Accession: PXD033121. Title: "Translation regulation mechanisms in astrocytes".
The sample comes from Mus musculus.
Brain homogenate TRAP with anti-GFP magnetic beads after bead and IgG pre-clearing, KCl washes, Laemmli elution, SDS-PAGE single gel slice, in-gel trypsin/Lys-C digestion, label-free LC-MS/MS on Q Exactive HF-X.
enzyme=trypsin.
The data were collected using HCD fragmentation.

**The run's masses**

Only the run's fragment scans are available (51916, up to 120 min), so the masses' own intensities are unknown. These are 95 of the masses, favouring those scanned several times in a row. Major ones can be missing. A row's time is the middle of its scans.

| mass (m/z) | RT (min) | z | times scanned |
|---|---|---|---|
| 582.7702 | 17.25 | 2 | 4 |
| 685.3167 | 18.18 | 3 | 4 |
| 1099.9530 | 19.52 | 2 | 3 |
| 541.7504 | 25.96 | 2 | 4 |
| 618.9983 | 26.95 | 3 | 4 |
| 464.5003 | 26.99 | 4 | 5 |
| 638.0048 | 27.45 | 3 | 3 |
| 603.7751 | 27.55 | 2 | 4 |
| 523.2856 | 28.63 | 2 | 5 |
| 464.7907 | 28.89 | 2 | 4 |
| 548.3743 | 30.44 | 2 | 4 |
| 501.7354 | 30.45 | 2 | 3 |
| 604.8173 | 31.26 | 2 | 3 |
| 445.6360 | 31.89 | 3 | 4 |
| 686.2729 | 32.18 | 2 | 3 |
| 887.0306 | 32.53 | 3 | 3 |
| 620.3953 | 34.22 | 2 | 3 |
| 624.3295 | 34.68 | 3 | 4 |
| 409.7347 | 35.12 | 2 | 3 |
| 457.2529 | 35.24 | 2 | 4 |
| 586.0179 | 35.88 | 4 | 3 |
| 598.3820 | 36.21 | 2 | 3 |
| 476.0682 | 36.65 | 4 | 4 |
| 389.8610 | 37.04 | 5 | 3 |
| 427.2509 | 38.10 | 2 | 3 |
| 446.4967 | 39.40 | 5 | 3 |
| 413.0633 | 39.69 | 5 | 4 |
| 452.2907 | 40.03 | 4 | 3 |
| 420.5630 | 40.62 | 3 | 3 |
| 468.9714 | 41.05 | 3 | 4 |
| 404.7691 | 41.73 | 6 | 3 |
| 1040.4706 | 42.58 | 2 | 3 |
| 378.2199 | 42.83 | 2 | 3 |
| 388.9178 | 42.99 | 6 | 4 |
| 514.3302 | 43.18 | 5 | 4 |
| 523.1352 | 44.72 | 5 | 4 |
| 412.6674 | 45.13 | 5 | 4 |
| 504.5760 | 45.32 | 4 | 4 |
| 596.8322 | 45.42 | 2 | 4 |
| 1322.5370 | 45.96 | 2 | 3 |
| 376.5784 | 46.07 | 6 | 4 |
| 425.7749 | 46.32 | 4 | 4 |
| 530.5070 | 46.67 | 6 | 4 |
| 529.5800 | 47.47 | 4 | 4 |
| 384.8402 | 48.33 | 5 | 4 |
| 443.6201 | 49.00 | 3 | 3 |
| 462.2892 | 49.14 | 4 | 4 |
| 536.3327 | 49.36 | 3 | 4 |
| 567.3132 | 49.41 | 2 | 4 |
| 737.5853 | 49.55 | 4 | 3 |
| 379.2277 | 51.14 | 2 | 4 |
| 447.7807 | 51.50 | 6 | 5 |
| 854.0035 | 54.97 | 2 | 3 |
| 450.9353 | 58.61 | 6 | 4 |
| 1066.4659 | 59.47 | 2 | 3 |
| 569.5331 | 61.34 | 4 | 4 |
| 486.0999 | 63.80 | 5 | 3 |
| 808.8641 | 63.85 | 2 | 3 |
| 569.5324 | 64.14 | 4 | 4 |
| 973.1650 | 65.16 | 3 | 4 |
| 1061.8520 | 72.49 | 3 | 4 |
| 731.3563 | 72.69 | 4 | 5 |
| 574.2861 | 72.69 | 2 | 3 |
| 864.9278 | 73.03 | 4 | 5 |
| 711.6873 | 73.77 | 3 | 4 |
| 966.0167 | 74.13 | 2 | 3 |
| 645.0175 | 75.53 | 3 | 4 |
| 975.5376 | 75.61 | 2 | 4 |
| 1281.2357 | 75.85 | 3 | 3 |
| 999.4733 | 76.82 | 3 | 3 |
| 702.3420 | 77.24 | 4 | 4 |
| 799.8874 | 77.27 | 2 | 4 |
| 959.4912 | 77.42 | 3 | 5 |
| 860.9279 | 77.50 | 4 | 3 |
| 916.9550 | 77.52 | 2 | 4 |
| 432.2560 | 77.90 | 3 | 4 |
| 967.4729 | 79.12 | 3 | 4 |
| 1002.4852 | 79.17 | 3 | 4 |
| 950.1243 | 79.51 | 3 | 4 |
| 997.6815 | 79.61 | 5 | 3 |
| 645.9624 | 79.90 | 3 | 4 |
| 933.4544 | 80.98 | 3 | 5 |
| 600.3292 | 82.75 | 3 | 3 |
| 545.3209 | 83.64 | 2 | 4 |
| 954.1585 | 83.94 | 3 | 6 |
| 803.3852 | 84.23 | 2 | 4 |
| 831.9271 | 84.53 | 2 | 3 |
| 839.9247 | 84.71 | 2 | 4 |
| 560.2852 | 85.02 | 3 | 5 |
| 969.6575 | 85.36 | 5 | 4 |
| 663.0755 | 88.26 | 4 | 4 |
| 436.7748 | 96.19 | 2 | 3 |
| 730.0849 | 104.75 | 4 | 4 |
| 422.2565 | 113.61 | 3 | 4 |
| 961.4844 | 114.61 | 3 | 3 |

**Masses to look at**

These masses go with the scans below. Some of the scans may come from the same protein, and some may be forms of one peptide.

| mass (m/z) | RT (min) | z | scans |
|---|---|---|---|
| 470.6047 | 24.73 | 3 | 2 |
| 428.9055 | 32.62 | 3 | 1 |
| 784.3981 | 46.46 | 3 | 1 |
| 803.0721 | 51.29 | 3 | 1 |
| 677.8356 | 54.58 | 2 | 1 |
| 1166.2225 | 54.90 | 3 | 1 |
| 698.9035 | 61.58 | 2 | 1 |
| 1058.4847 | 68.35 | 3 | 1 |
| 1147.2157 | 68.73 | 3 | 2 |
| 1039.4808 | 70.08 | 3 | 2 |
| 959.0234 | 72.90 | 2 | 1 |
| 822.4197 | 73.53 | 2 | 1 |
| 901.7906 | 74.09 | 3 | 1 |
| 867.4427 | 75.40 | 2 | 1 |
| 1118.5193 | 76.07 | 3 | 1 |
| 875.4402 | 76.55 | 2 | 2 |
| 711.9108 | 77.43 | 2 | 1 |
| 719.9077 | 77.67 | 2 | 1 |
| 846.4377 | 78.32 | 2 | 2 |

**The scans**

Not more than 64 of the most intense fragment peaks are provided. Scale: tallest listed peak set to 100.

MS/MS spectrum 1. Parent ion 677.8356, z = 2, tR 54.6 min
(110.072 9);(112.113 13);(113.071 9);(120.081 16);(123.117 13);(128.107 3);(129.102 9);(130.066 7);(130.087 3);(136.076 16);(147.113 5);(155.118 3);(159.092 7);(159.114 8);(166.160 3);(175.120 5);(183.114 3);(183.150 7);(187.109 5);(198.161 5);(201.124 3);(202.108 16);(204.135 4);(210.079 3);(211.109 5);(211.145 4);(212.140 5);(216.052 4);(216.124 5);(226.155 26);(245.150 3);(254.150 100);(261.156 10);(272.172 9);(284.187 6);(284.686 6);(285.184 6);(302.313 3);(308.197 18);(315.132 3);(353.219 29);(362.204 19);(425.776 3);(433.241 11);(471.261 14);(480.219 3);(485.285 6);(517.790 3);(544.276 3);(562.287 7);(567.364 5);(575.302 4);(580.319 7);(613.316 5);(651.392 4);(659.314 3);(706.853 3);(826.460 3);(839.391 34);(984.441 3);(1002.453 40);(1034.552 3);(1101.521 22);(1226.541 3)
Call: (+26)-INVYYNEATGGK
Reliability: fairly high
Marked peaks: 112.11 -> a1; 129.10 -> y1-H2O; 130.09 -> y1-NH3; 136.08 -> immonium Y; 147.11 -> y1; 187.11 -> y2-NH3; 204.14 -> y2; 226.16 -> a2; 254.15 -> b2; 261.16 -> y3; 315.13 -> int. NEA; 353.22 -> b3; 362.20 -> y4; 433.24 -> y5; 544.28 -> y6-H2O; 562.29 -> y6; 839.39 -> y8; 984.44 -> y9-H2O; 1002.45 -> y9; 1101.52 -> y10

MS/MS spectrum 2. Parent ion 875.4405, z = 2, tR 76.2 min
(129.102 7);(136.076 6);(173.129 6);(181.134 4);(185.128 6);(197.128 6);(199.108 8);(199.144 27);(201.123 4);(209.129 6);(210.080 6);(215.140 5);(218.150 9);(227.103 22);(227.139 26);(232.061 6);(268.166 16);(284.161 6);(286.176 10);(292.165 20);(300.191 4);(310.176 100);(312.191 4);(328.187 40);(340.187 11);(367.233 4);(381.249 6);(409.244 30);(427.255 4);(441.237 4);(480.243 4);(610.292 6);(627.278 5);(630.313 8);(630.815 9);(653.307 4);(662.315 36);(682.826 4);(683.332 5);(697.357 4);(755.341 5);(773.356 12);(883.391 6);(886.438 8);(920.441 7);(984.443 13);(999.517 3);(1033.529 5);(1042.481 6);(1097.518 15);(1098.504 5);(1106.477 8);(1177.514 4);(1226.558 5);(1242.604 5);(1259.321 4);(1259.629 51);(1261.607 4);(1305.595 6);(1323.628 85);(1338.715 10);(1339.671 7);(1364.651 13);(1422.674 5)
Call: (ac)-ALTVPELTQQM(ox)FDAK
Reliability: fairly high
Marked peaks: 129.10 -> y1-H2O; 197.13 -> int. VP; 199.11 -> int. PE-CO; 199.14 -> a2; 201.12 -> y2-NH3; 209.13 -> b2-H2O; 215.14 -> int. LT; 218.15 -> y2; 227.10 -> int. PE; 227.14 -> b2; 300.19 -> a3; 310.18 -> b3-H2O; 328.19 -> b3; 340.19 -> int. PEL; 409.24 -> b4-H2O; 427.26 -> b4; 441.24 -> int. PELT; 480.24 -> y4; 627.28 -> y5; 630.31 -> y11-CH4SO++; 630.82 -> y11-CH4SO++ iso1; 653.31 -> y11-H2O++; 662.32 -> y11++; 755.34 -> y6; 883.39 -> y7; 920.44 -> y8-CH4SO; 984.44 -> y8; 1033.53 -> y9-CH4SO; 1097.52 -> y9; 1226.56 -> y10; 1259.63 -> y11-CH4SO; 1305.60 -> y11-H2O; 1323.63 -> y11; 1422.67 -> y12

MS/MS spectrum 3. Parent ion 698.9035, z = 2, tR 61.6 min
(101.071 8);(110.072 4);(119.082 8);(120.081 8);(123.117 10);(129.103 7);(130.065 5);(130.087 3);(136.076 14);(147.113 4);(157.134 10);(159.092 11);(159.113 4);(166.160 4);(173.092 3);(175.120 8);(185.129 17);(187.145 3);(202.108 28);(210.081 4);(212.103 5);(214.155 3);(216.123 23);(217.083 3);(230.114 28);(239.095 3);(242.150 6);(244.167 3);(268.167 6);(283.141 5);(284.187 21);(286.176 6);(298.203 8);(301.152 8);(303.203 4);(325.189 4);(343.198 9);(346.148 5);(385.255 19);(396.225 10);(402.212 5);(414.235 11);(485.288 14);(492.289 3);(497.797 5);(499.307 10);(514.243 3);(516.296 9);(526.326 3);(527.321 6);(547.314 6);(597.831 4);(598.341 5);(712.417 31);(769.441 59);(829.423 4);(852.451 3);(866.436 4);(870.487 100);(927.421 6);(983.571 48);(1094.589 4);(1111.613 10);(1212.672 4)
Call: LATQLTGPVMPIR
Reliability: high
Marked peaks: 101.07 -> immonium Q; 157.13 -> a2; 173.09 -> int. AT; 175.12 -> y1; 185.13 -> b2; 212.10 -> int. TQ-H2O; 214.16 -> int. QL-CO; 230.11 -> int. TQ; 242.15 -> int. QL; 268.17 -> b3-H2O; 283.14 -> int. ATQ-H2O; 286.18 -> b3; 301.15 -> int. ATQ; 325.19 -> int. TQL-H2O; 343.20 -> int. TQL; 385.26 -> y3; 396.23 -> b4-H2O; 414.24 -> b4; 492.29 -> y9++; 516.30 -> y4; 527.32 -> b5; 547.31 -> y10-H2O++; 598.34 -> y5-NH3; 712.42 -> y6; 769.44 -> y7; 870.49 -> y8; 983.57 -> y9; 1212.67 -> y11

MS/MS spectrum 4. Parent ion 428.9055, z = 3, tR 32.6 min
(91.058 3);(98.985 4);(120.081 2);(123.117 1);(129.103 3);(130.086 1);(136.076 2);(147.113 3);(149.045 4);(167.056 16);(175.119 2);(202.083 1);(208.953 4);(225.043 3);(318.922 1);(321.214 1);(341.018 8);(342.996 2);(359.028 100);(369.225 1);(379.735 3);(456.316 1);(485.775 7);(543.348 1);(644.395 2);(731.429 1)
Call: NSLPDSVQIRR
Reliability: fairly high
Marked peaks: 175.12 -> y1; 202.08 -> b2; 379.74 -> y6++; 485.78 -> y8++

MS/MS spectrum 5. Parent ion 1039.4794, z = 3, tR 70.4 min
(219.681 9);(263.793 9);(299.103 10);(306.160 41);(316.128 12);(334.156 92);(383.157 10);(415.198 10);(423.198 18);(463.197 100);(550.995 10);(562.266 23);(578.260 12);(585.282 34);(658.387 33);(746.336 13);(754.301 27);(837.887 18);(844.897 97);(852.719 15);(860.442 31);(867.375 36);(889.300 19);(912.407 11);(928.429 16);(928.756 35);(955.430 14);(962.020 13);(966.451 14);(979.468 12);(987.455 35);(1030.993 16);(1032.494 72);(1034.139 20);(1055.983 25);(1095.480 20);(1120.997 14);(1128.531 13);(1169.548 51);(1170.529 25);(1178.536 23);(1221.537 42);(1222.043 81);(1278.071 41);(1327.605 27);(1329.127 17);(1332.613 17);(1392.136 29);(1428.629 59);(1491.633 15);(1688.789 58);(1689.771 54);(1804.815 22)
Call: FWEVISDEHGIDPTGTYHGDSDLQLER
Reliability: fairly high
Marked peaks: 306.16 -> a2; 316.13 -> int. WE; 334.16 -> b2; 415.20 -> int. WEV; 423.20 -> int. HGID; 463.20 -> b3; 562.27 -> b4; 585.28 -> y10++; 658.39 -> y5; 844.90 -> y15++; 860.44 -> y7; 928.43 -> y25+++; 928.76 -> y25+++ iso1; 987.46 -> y18++; 1032.49 -> y9; 1055.98 -> y19++; 1169.55 -> y10; 1221.54 -> y22++; 1222.04 -> y22++ iso1; 1278.07 -> y23++; 1327.61 -> y24++; 1332.61 -> y11; 1392.14 -> y25++; 1428.63 -> b12; 1688.79 -> y15

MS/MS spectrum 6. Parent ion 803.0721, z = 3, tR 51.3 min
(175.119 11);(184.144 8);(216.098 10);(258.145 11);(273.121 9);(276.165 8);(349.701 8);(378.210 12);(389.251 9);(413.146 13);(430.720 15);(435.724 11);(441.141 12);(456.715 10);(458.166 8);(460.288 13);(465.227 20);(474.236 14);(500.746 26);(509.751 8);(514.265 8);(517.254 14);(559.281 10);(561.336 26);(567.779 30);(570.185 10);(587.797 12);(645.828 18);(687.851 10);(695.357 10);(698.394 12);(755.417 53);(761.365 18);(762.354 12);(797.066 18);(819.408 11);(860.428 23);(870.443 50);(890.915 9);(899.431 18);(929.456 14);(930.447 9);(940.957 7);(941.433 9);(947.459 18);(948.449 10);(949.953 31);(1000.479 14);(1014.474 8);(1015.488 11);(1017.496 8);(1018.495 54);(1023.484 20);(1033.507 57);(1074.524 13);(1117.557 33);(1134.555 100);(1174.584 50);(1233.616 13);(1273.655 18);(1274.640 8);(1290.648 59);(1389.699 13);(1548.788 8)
Call: no confident match

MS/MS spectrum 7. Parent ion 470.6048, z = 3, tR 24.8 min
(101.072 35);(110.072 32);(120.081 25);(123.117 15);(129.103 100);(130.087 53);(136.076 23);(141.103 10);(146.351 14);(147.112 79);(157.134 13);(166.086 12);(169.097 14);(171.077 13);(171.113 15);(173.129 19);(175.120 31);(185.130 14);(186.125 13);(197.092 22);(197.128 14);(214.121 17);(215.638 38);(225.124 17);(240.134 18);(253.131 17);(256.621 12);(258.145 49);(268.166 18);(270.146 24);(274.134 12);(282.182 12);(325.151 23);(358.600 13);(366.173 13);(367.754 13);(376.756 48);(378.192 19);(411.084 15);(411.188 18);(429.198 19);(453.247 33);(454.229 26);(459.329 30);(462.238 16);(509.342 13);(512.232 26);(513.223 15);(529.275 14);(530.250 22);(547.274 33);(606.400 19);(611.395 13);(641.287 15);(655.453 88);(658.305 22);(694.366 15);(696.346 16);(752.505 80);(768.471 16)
Call: (ac)-KEETQPPVALKK
Reliability: medium
Marked peaks: 101.07 -> immonium Q; 129.10 -> y1-H2O; 130.09 -> y1-NH3; 147.11 -> y1; 171.11 -> b1; 256.62 -> b4-H2O++; 268.17 -> int. PVA; 376.76 -> y7++; 411.19 -> b3-H2O; 429.20 -> b3; 459.33 -> y4; 509.34 -> int. PVALK; 512.23 -> b4-H2O; 513.22 -> b4-NH3; 530.25 -> b4; 606.40 -> int. PPVALK; 655.45 -> y6; 658.31 -> b5; 752.51 -> y7

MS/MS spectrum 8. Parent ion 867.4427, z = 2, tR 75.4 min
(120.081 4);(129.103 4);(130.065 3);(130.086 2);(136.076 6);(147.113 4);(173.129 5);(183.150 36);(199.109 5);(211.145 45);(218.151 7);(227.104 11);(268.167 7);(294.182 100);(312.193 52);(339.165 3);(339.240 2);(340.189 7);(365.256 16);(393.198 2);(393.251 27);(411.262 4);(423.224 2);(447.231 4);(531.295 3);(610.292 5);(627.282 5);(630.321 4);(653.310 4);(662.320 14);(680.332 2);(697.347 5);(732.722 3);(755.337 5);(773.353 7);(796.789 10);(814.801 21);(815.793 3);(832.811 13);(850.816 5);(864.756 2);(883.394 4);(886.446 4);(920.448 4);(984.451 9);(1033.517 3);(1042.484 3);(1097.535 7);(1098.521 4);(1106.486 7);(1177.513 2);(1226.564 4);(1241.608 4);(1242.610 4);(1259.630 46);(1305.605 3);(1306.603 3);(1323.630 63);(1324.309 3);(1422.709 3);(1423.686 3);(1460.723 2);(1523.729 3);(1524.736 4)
Against scan 2, this peptide measures about 16.00 Da lighter. Shared peaks include scan 2's y2, y5, y6, y7, y8, y9, y11 and y11++. Shifted by that mass: scan 2's b2 to 211.15, b3 to 312.19, b4 to 411.26.
Call: (+26)-ALTVPELTQQM(ox)FDAK
Reliability: fairly high
Marked peaks: 120.08 -> immonium F; 129.10 -> y1-H2O; 130.09 -> y1-NH3; 147.11 -> y1; 183.15 -> a2; 199.11 -> int. PE-CO; 211.15 -> b2; 218.15 -> y2; 227.10 -> int. PE; 294.18 -> b3-H2O; 312.19 -> b3; 340.19 -> int. PEL; 393.25 -> b4-H2O; 411.26 -> b4; 627.28 -> y5; 630.32 -> y11-CH4SO++; 653.31 -> y11-H2O++; 662.32 -> y11++; 755.34 -> y6; 883.39 -> y7; 920.45 -> y8-CH4SO; 984.45 -> y8; 1097.54 -> y9; 1259.63 -> y11-CH4SO; 1306.60 -> y11-NH3; 1323.63 -> y11; 1422.71 -> y12

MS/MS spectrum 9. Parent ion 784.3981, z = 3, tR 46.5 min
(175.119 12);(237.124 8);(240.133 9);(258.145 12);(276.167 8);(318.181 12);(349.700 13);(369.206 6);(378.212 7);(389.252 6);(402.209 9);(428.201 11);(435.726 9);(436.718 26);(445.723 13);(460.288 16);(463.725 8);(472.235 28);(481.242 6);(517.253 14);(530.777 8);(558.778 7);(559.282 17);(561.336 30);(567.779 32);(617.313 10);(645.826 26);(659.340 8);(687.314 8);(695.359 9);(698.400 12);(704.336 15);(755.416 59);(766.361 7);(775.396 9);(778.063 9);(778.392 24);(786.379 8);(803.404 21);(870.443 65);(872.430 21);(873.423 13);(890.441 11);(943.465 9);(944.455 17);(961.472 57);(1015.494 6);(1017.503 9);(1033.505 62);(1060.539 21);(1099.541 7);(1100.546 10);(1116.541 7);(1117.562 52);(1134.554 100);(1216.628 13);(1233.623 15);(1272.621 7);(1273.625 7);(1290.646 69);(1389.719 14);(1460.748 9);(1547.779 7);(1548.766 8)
Call: no confident match

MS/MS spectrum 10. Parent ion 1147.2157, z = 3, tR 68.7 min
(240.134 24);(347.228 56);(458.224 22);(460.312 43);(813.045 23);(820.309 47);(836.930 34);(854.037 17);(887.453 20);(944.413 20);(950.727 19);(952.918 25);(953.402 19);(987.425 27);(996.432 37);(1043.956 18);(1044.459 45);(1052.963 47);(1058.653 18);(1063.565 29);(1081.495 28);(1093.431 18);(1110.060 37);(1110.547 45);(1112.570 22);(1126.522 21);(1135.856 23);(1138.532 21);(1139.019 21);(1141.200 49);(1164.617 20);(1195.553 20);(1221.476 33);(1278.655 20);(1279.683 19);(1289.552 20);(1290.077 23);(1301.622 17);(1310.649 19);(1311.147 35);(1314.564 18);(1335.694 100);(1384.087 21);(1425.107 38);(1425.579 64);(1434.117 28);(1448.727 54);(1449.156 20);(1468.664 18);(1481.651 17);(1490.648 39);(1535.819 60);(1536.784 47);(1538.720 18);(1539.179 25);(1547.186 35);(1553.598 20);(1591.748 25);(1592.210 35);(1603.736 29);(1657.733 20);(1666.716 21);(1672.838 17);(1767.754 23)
Call: KEAESC(cam)DC(cam)LQGFQLTHSLGGGTGSGMGTLLISK
Reliability: high
Marked peaks: 240.13 -> b2-H2O; 347.23 -> y3; 458.22 -> b4; 460.31 -> y4; 820.31 -> b7; 836.93 -> y18++; 887.45 -> y19++; 944.41 -> b16-NH3++; 952.92 -> b16++; 987.43 -> b17-H2O++; 996.43 -> b17++; 1043.96 -> b18-H2O++; 1044.46 -> b18-NH3++; 1052.96 -> b18++; 1063.57 -> y11; 1081.50 -> b19++; 1093.43 -> b9; 1110.06 -> y23++; 1141.20 -> precursor-H2O+++; 1164.62 -> y12; 1221.48 -> b10; 1278.66 -> y14; 1289.55 -> b25++; 1310.65 -> y26++; 1311.15 -> y26++ iso1; 1335.69 -> y15; 1425.11 -> b28-H2O++; 1425.58 -> b12; 1434.12 -> b28++; 1481.65 -> b29-H2O++; 1490.65 -> b29++; 1535.82 -> y17; 1538.72 -> b30-NH3++; 1547.19 -> b30++; 1553.60 -> b13; 1591.75 -> y31++; 1603.74 -> b31++; 1666.72 -> b14; 1672.84 -> y18; 1767.75 -> b15

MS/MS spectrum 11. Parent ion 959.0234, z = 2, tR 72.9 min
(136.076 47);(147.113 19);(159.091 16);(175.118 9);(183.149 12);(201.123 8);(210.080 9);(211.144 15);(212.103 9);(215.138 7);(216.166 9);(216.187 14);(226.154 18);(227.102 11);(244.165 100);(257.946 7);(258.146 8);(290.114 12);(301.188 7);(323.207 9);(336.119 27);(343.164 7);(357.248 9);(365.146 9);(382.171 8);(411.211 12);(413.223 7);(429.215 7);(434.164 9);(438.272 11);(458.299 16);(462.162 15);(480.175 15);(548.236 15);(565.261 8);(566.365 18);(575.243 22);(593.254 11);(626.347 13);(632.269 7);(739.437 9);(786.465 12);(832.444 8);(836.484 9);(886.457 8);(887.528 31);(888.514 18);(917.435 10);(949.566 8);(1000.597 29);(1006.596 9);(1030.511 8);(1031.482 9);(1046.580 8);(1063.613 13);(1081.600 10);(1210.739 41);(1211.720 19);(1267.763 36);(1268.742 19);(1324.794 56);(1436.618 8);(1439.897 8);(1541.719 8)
Call: GSYGDLGGPIITTQVTIPK
Reliability: high
Marked peaks: 136.08 -> immonium Y; 147.11 -> y1; 183.15 -> int. PI-CO; 201.12 -> int. VT; 211.14 -> int. PI; 212.10 -> int. GGP; 215.14 -> int. IT; 226.15 -> y2-H2O; 244.17 -> y2; 290.11 -> b3-H2O; 336.12 -> int. YGD; 343.16 -> int. GDLG; 357.25 -> y3; 365.15 -> b4; 458.30 -> y4; 462.16 -> b5-H2O; 480.18 -> b5; 565.26 -> a6; 575.24 -> b6-H2O; 593.25 -> b6; 632.27 -> b7-H2O; 786.47 -> y7; 887.53 -> y8; 917.44 -> b10; 1000.60 -> y9; 1030.51 -> b11; 1210.74 -> y11; 1267.76 -> y12; 1324.79 -> y13

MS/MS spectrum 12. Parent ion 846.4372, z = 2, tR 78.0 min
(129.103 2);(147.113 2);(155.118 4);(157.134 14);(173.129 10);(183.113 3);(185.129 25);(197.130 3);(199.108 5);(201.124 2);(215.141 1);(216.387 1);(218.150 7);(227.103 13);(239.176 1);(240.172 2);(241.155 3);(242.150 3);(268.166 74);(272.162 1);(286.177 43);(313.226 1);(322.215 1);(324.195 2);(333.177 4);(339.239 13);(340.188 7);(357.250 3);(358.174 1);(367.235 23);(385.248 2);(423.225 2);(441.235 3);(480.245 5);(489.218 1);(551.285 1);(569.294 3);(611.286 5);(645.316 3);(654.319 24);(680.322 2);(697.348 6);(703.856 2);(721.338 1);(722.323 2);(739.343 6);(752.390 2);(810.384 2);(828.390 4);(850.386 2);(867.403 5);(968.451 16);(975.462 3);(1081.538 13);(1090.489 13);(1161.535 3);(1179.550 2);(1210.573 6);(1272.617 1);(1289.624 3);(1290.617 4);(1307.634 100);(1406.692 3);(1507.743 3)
Call: ALTVPELTQQMFDAK
Reliability: high
Marked peaks: 129.10 -> y1-H2O; 147.11 -> y1; 157.13 -> a2; 185.13 -> b2; 197.13 -> int. VP; 199.11 -> int. PE-CO; 201.12 -> y2-NH3; 215.14 -> int. LT; 218.15 -> y2; 227.10 -> int. PE; 268.17 -> b3-H2O; 286.18 -> b3; 333.18 -> y3; 340.19 -> int. PEL; 357.25 -> a4; 358.17 -> int. TQQ; 367.24 -> b4-H2O; 385.25 -> b4; 441.24 -> int. PELT; 480.25 -> y4; 569.29 -> int. PELTQ; 611.29 -> y5; 645.32 -> y11-H2O++; 654.32 -> y11++; 697.35 -> int. PELTQQ; 703.86 -> y12++; 721.34 -> y6-H2O; 722.32 -> y6-NH3; 739.34 -> y6; 850.39 -> y7-NH3; 867.40 -> y7; 968.45 -> y8; 1081.54 -> y9; 1210.57 -> y10; 1289.62 -> y11-H2O; 1290.62 -> y11-NH3; 1307.63 -> y11; 1406.69 -> y12; 1507.74 -> y13

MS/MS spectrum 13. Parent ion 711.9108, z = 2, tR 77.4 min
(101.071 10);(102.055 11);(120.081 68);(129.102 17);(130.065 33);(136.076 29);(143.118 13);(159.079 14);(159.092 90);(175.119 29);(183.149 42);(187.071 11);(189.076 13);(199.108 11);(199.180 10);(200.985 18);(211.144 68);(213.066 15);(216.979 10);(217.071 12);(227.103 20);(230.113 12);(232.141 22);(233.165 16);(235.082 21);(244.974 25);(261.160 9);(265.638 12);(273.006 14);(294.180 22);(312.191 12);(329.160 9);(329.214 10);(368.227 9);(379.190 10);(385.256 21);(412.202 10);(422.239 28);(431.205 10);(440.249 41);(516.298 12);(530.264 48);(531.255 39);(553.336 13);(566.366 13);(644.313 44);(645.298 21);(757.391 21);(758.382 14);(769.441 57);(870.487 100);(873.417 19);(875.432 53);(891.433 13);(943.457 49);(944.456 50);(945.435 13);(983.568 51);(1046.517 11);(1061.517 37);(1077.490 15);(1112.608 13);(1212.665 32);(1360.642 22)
Against scan 3, this peptide measures about 26.01 Da heavier. The peaks in common include that scan's y1, y3, y4, y7, y8, y9 and y11. Shifted by that mass: scan 3's b2 to 211.14, b3 to 312.19, b4 to 440.25, b5 to 553.34.
Call: (+26)-LATQLTGPVMPIR
Reliability: fairly high
Marked peaks: 101.07 -> immonium Q; 175.12 -> y1; 183.15 -> a2; 211.14 -> b2; 294.18 -> b3-H2O; 312.19 -> b3; 368.23 -> y3-NH3; 385.26 -> y3; 422.24 -> b4-H2O; 440.25 -> b4; 516.30 -> y4; 553.34 -> b5; 769.44 -> y7; 870.49 -> y8; 983.57 -> y9; 1212.67 -> y11

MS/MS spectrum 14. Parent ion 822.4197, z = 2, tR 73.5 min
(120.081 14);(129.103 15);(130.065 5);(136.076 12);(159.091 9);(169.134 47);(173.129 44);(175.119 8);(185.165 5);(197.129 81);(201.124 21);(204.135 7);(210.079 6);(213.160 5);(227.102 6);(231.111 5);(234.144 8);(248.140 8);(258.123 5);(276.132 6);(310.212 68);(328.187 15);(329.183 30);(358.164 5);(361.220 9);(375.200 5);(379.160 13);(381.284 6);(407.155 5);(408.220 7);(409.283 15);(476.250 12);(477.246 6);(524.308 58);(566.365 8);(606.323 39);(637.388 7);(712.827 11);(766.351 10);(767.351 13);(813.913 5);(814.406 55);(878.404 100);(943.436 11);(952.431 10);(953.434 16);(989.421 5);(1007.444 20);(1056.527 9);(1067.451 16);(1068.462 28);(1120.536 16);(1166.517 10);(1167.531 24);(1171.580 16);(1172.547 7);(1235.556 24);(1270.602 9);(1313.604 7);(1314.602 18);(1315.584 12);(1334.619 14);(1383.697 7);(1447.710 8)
Call: (+26)-AVLVDLEPGTM(ox)DSVR
Reliability: low
Could also be: (+26)-AVLVDLEP(ox)GTMDSVR [very low]
These differ only in where the modification sits.
Marked peaks for the first candidate: 169.13 -> a2; 175.12 -> y1; 185.17 -> int. VL-CO; 197.13 -> b2; 213.16 -> int. VL; 227.10 -> int. EP; 310.21 -> b3; 328.19 -> int. LVD; 358.16 -> int. DLE; 361.22 -> y3; 381.28 -> a4; 409.28 -> b4; 476.25 -> y4; 524.31 -> b5; 637.39 -> b6; 813.91 -> precursor-NH3++; 814.41 -> y8-CH4SO; 878.40 -> y8; 1007.44 -> y9; 1056.53 -> y10-CH4SO; 1120.54 -> y10; 1235.56 -> y11; 1334.62 -> y12; 1447.71 -> y13

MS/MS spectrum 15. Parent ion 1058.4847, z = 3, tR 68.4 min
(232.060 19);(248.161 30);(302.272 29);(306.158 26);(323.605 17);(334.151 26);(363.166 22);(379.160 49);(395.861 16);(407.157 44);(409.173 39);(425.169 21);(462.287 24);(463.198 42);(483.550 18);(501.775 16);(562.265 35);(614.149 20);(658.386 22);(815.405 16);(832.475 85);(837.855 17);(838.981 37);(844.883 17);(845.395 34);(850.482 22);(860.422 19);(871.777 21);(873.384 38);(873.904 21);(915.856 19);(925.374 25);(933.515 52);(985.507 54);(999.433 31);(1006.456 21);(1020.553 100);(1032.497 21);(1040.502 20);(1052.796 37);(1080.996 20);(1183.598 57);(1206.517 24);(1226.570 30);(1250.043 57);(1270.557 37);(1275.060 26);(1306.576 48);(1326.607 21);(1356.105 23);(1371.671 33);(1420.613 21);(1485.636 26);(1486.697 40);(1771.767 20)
Call: FWEVISDEHGID(cam)PTGTYHGDSDLQLER
Reliability: very low
Could also be: FWEVISD(cam)EHGIDPTGTYHGDSDLQLER [very low]; FWEVISDEH(cam)GIDPTGTYHGDSDLQLER [very low]; FWEVISDE(cam)HGIDPTGTYHGDSDLQLER [very low]
These differ only in where the modification sits.
Marked peaks for the first candidate: 306.16 -> a2; 334.15 -> b2; 463.20 -> b3; 562.27 -> b4; 658.39 -> y5; 844.88 -> y15++; 860.42 -> y7; 1006.46 -> b8; 1032.50 -> y9; 1052.80 -> precursor-NH3+++; 1206.52 -> y21++; 1250.04 -> y22++; 1306.58 -> y23++; 1356.11 -> y24++; 1420.61 -> y25++; 1485.64 -> b12

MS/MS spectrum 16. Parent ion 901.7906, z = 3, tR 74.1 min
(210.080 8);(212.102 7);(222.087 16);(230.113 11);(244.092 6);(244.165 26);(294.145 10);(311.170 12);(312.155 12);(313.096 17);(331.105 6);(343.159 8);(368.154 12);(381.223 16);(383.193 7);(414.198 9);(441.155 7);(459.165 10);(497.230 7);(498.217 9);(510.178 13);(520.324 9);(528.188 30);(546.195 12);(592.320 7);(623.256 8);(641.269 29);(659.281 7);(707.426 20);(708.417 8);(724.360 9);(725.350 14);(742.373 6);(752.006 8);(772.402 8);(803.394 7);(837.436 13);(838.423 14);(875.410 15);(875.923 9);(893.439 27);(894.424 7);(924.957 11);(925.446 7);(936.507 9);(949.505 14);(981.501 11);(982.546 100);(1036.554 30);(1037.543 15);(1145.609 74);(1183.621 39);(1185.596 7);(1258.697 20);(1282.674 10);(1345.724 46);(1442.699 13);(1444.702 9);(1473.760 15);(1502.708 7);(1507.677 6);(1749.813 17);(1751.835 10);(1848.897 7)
Call: QTVADQVLVGSYC(cam)VFSNQGGLVHPK
Reliability: high
Marked peaks: 212.10 -> b2-H2O; 230.11 -> b2; 244.17 -> y2; 311.17 -> b3-H2O; 312.16 -> b3-NH3; 343.16 -> int. DQV; 381.22 -> y3; 383.19 -> b4-NH3; 414.20 -> int. VADQ; 497.23 -> b5-H2O; 498.22 -> b5-NH3; 592.32 -> y11++; 707.43 -> y7; 724.36 -> b7-H2O; 725.35 -> b7-NH3; 742.37 -> b7; 803.39 -> y14++; 837.44 -> b8-H2O; 838.42 -> b8-NH3; 875.41 -> y16++; 924.96 -> y17++; 936.51 -> b9-H2O; 949.51 -> y9; 981.50 -> y18++; 1036.55 -> y10; 1183.62 -> y11; 1282.67 -> y12; 1442.70 -> y13; 1502.71 -> b14-H2O; 1749.81 -> y16; 1848.90 -> y17

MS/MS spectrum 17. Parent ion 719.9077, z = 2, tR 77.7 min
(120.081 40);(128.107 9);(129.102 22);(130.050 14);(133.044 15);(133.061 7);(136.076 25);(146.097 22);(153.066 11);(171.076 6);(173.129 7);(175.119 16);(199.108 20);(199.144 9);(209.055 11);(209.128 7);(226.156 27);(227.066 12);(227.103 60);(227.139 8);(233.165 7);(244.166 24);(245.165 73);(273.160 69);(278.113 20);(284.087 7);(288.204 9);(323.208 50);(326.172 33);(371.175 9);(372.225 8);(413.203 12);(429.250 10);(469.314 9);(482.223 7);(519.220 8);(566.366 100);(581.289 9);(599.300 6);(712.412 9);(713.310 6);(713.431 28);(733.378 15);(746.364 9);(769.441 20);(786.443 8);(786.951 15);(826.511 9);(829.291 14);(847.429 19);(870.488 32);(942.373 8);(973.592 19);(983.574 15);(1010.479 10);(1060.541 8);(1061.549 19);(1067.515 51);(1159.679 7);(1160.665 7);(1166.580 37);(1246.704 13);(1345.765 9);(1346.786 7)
Call: (ac)-LATQLTGPVMPIR
Reliability: very low
Marked peaks: 128.11 -> a1; 175.12 -> y1; 199.14 -> a2; 209.13 -> b2-H2O; 227.14 -> b2; 288.20 -> y2; 712.41 -> y6; 769.44 -> y7; 870.49 -> y8; 983.57 -> y9

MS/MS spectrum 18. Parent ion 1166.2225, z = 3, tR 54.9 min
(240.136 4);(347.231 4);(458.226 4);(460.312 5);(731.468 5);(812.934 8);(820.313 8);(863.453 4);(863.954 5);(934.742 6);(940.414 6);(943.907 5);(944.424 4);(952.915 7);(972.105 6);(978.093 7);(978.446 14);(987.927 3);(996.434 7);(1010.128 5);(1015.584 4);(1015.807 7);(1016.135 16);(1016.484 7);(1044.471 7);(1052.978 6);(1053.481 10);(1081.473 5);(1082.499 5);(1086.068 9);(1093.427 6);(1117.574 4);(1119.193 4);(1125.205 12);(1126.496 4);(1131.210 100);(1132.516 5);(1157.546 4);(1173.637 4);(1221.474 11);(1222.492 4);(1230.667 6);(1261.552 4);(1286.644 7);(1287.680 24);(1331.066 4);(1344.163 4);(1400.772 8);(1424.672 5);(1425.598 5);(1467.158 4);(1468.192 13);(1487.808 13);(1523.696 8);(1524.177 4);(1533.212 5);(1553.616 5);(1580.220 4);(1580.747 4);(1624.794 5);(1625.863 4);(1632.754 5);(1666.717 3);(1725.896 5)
Call: no peptide assigned

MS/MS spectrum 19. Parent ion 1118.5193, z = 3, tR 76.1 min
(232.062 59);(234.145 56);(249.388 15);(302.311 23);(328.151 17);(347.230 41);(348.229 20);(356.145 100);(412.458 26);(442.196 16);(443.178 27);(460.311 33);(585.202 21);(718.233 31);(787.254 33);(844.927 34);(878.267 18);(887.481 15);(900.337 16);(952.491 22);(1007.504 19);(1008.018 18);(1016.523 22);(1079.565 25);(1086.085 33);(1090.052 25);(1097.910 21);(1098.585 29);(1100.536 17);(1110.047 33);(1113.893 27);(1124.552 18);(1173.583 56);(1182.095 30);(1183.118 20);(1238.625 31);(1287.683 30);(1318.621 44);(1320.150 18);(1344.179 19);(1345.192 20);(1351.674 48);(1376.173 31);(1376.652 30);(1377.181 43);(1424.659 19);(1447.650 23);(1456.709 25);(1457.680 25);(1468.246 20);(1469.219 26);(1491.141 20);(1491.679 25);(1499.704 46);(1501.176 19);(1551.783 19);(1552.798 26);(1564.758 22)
Call: (+26)-EAESC(cam)DC(cam)LQGFQLTHSLGGGTGSGM(ox)GTLLISK
Reliability: low
Marked peaks: 234.15 -> y2; 328.15 -> a3; 347.23 -> y3; 356.15 -> b3; 443.18 -> b4; 460.31 -> y4; 585.20 -> b5-H2O; 718.23 -> b6; 844.93 -> y18++; 878.27 -> b7; 1007.50 -> y21-NH3++; 1079.57 -> y11; 1173.58 -> y24-NH3++; 1182.10 -> y24++; 1238.63 -> y25++; 1287.68 -> y15-CH4SO; 1344.18 -> y27-CH4SO++; 1351.67 -> y15; 1376.17 -> y27++; 1447.65 -> b28++; 1499.70 -> y29++; 1551.78 -> y17; 1552.80 -> y17 iso1

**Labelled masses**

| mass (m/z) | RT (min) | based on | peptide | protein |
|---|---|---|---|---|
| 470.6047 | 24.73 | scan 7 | (ac)-KEETQPPVALKK (uncertain) | Serbp1, if the peptide is right |
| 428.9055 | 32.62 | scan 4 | NSLPDSVQIRR | Eif6 |
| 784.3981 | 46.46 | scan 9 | not assigned | - |
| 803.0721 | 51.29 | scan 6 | not assigned | - |
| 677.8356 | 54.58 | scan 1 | (+26)-INVYYNEATGGK | Tubb4b |
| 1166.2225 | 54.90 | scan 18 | not assigned | - |
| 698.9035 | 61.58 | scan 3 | LATQLTGPVMPIR | Rpl13 |
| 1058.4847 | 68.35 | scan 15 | FWEVISDEHGID(cam)PTGTYHGDSDLQLER (only a guess) | Tubb4b (or a close relative), if the peptide is right |
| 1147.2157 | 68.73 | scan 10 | KEAESC(cam)DC(cam)LQGFQLTHSLGGGTGSGMGTLLISK | Tubb4b (or a close relative) |
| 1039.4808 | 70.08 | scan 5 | FWEVISDEHGIDPTGTYHGDSDLQLER | Tubb4b (or a close relative) |
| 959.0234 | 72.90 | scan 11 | GSYGDLGGPIITTQVTIPK | Hnrnpk |
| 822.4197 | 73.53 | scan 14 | (+26)-AVLVDLEPGTM(ox)DSVR (site uncertain) | Tubb4b (or a close relative) |
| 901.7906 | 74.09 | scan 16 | QTVADQVLVGSYC(cam)VFSNQGGLVHPK | Eif6 |
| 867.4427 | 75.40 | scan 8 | (+26)-ALTVPELTQQM(ox)FDAK | Tubb4b (or a close relative) |
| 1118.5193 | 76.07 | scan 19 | (+26)-EAESC(cam)DC(cam)LQGFQLTHSLGGGTGSGM(ox)GTLLISK (only a guess) | Tubb4b (or a close relative), if the peptide is right |
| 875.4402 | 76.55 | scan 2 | (ac)-ALTVPELTQQM(ox)FDAK | Tubb4b (or a close relative) |
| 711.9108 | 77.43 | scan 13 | (+26)-LATQLTGPVMPIR | Rpl13 |
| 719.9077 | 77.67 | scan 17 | (ac)-LATQLTGPVMPIR (only a guess) | Rpl13, if the peptide is right |
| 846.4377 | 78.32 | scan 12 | ALTVPELTQQMFDAK | Tubb4b (or a close relative) |

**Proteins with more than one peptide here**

- Scans 1, 2, 5, 8, 10, 12 and 14: 5 peptides of Tubulin beta-4B chain (Tubb4b, P68372). These scans cover residues 20-58, 63-77, 122-154 and 283-297 of its 445 residues. 4 of the peptides could also come from a close relative. Scans 15 and 19 may belong here too.
- Scans 4 and 16: 2 peptides of Eukaryotic translation initiation factor 6 (Eif6, O55135). These scans cover residues 86-96 and 140-164 of its 245 residues.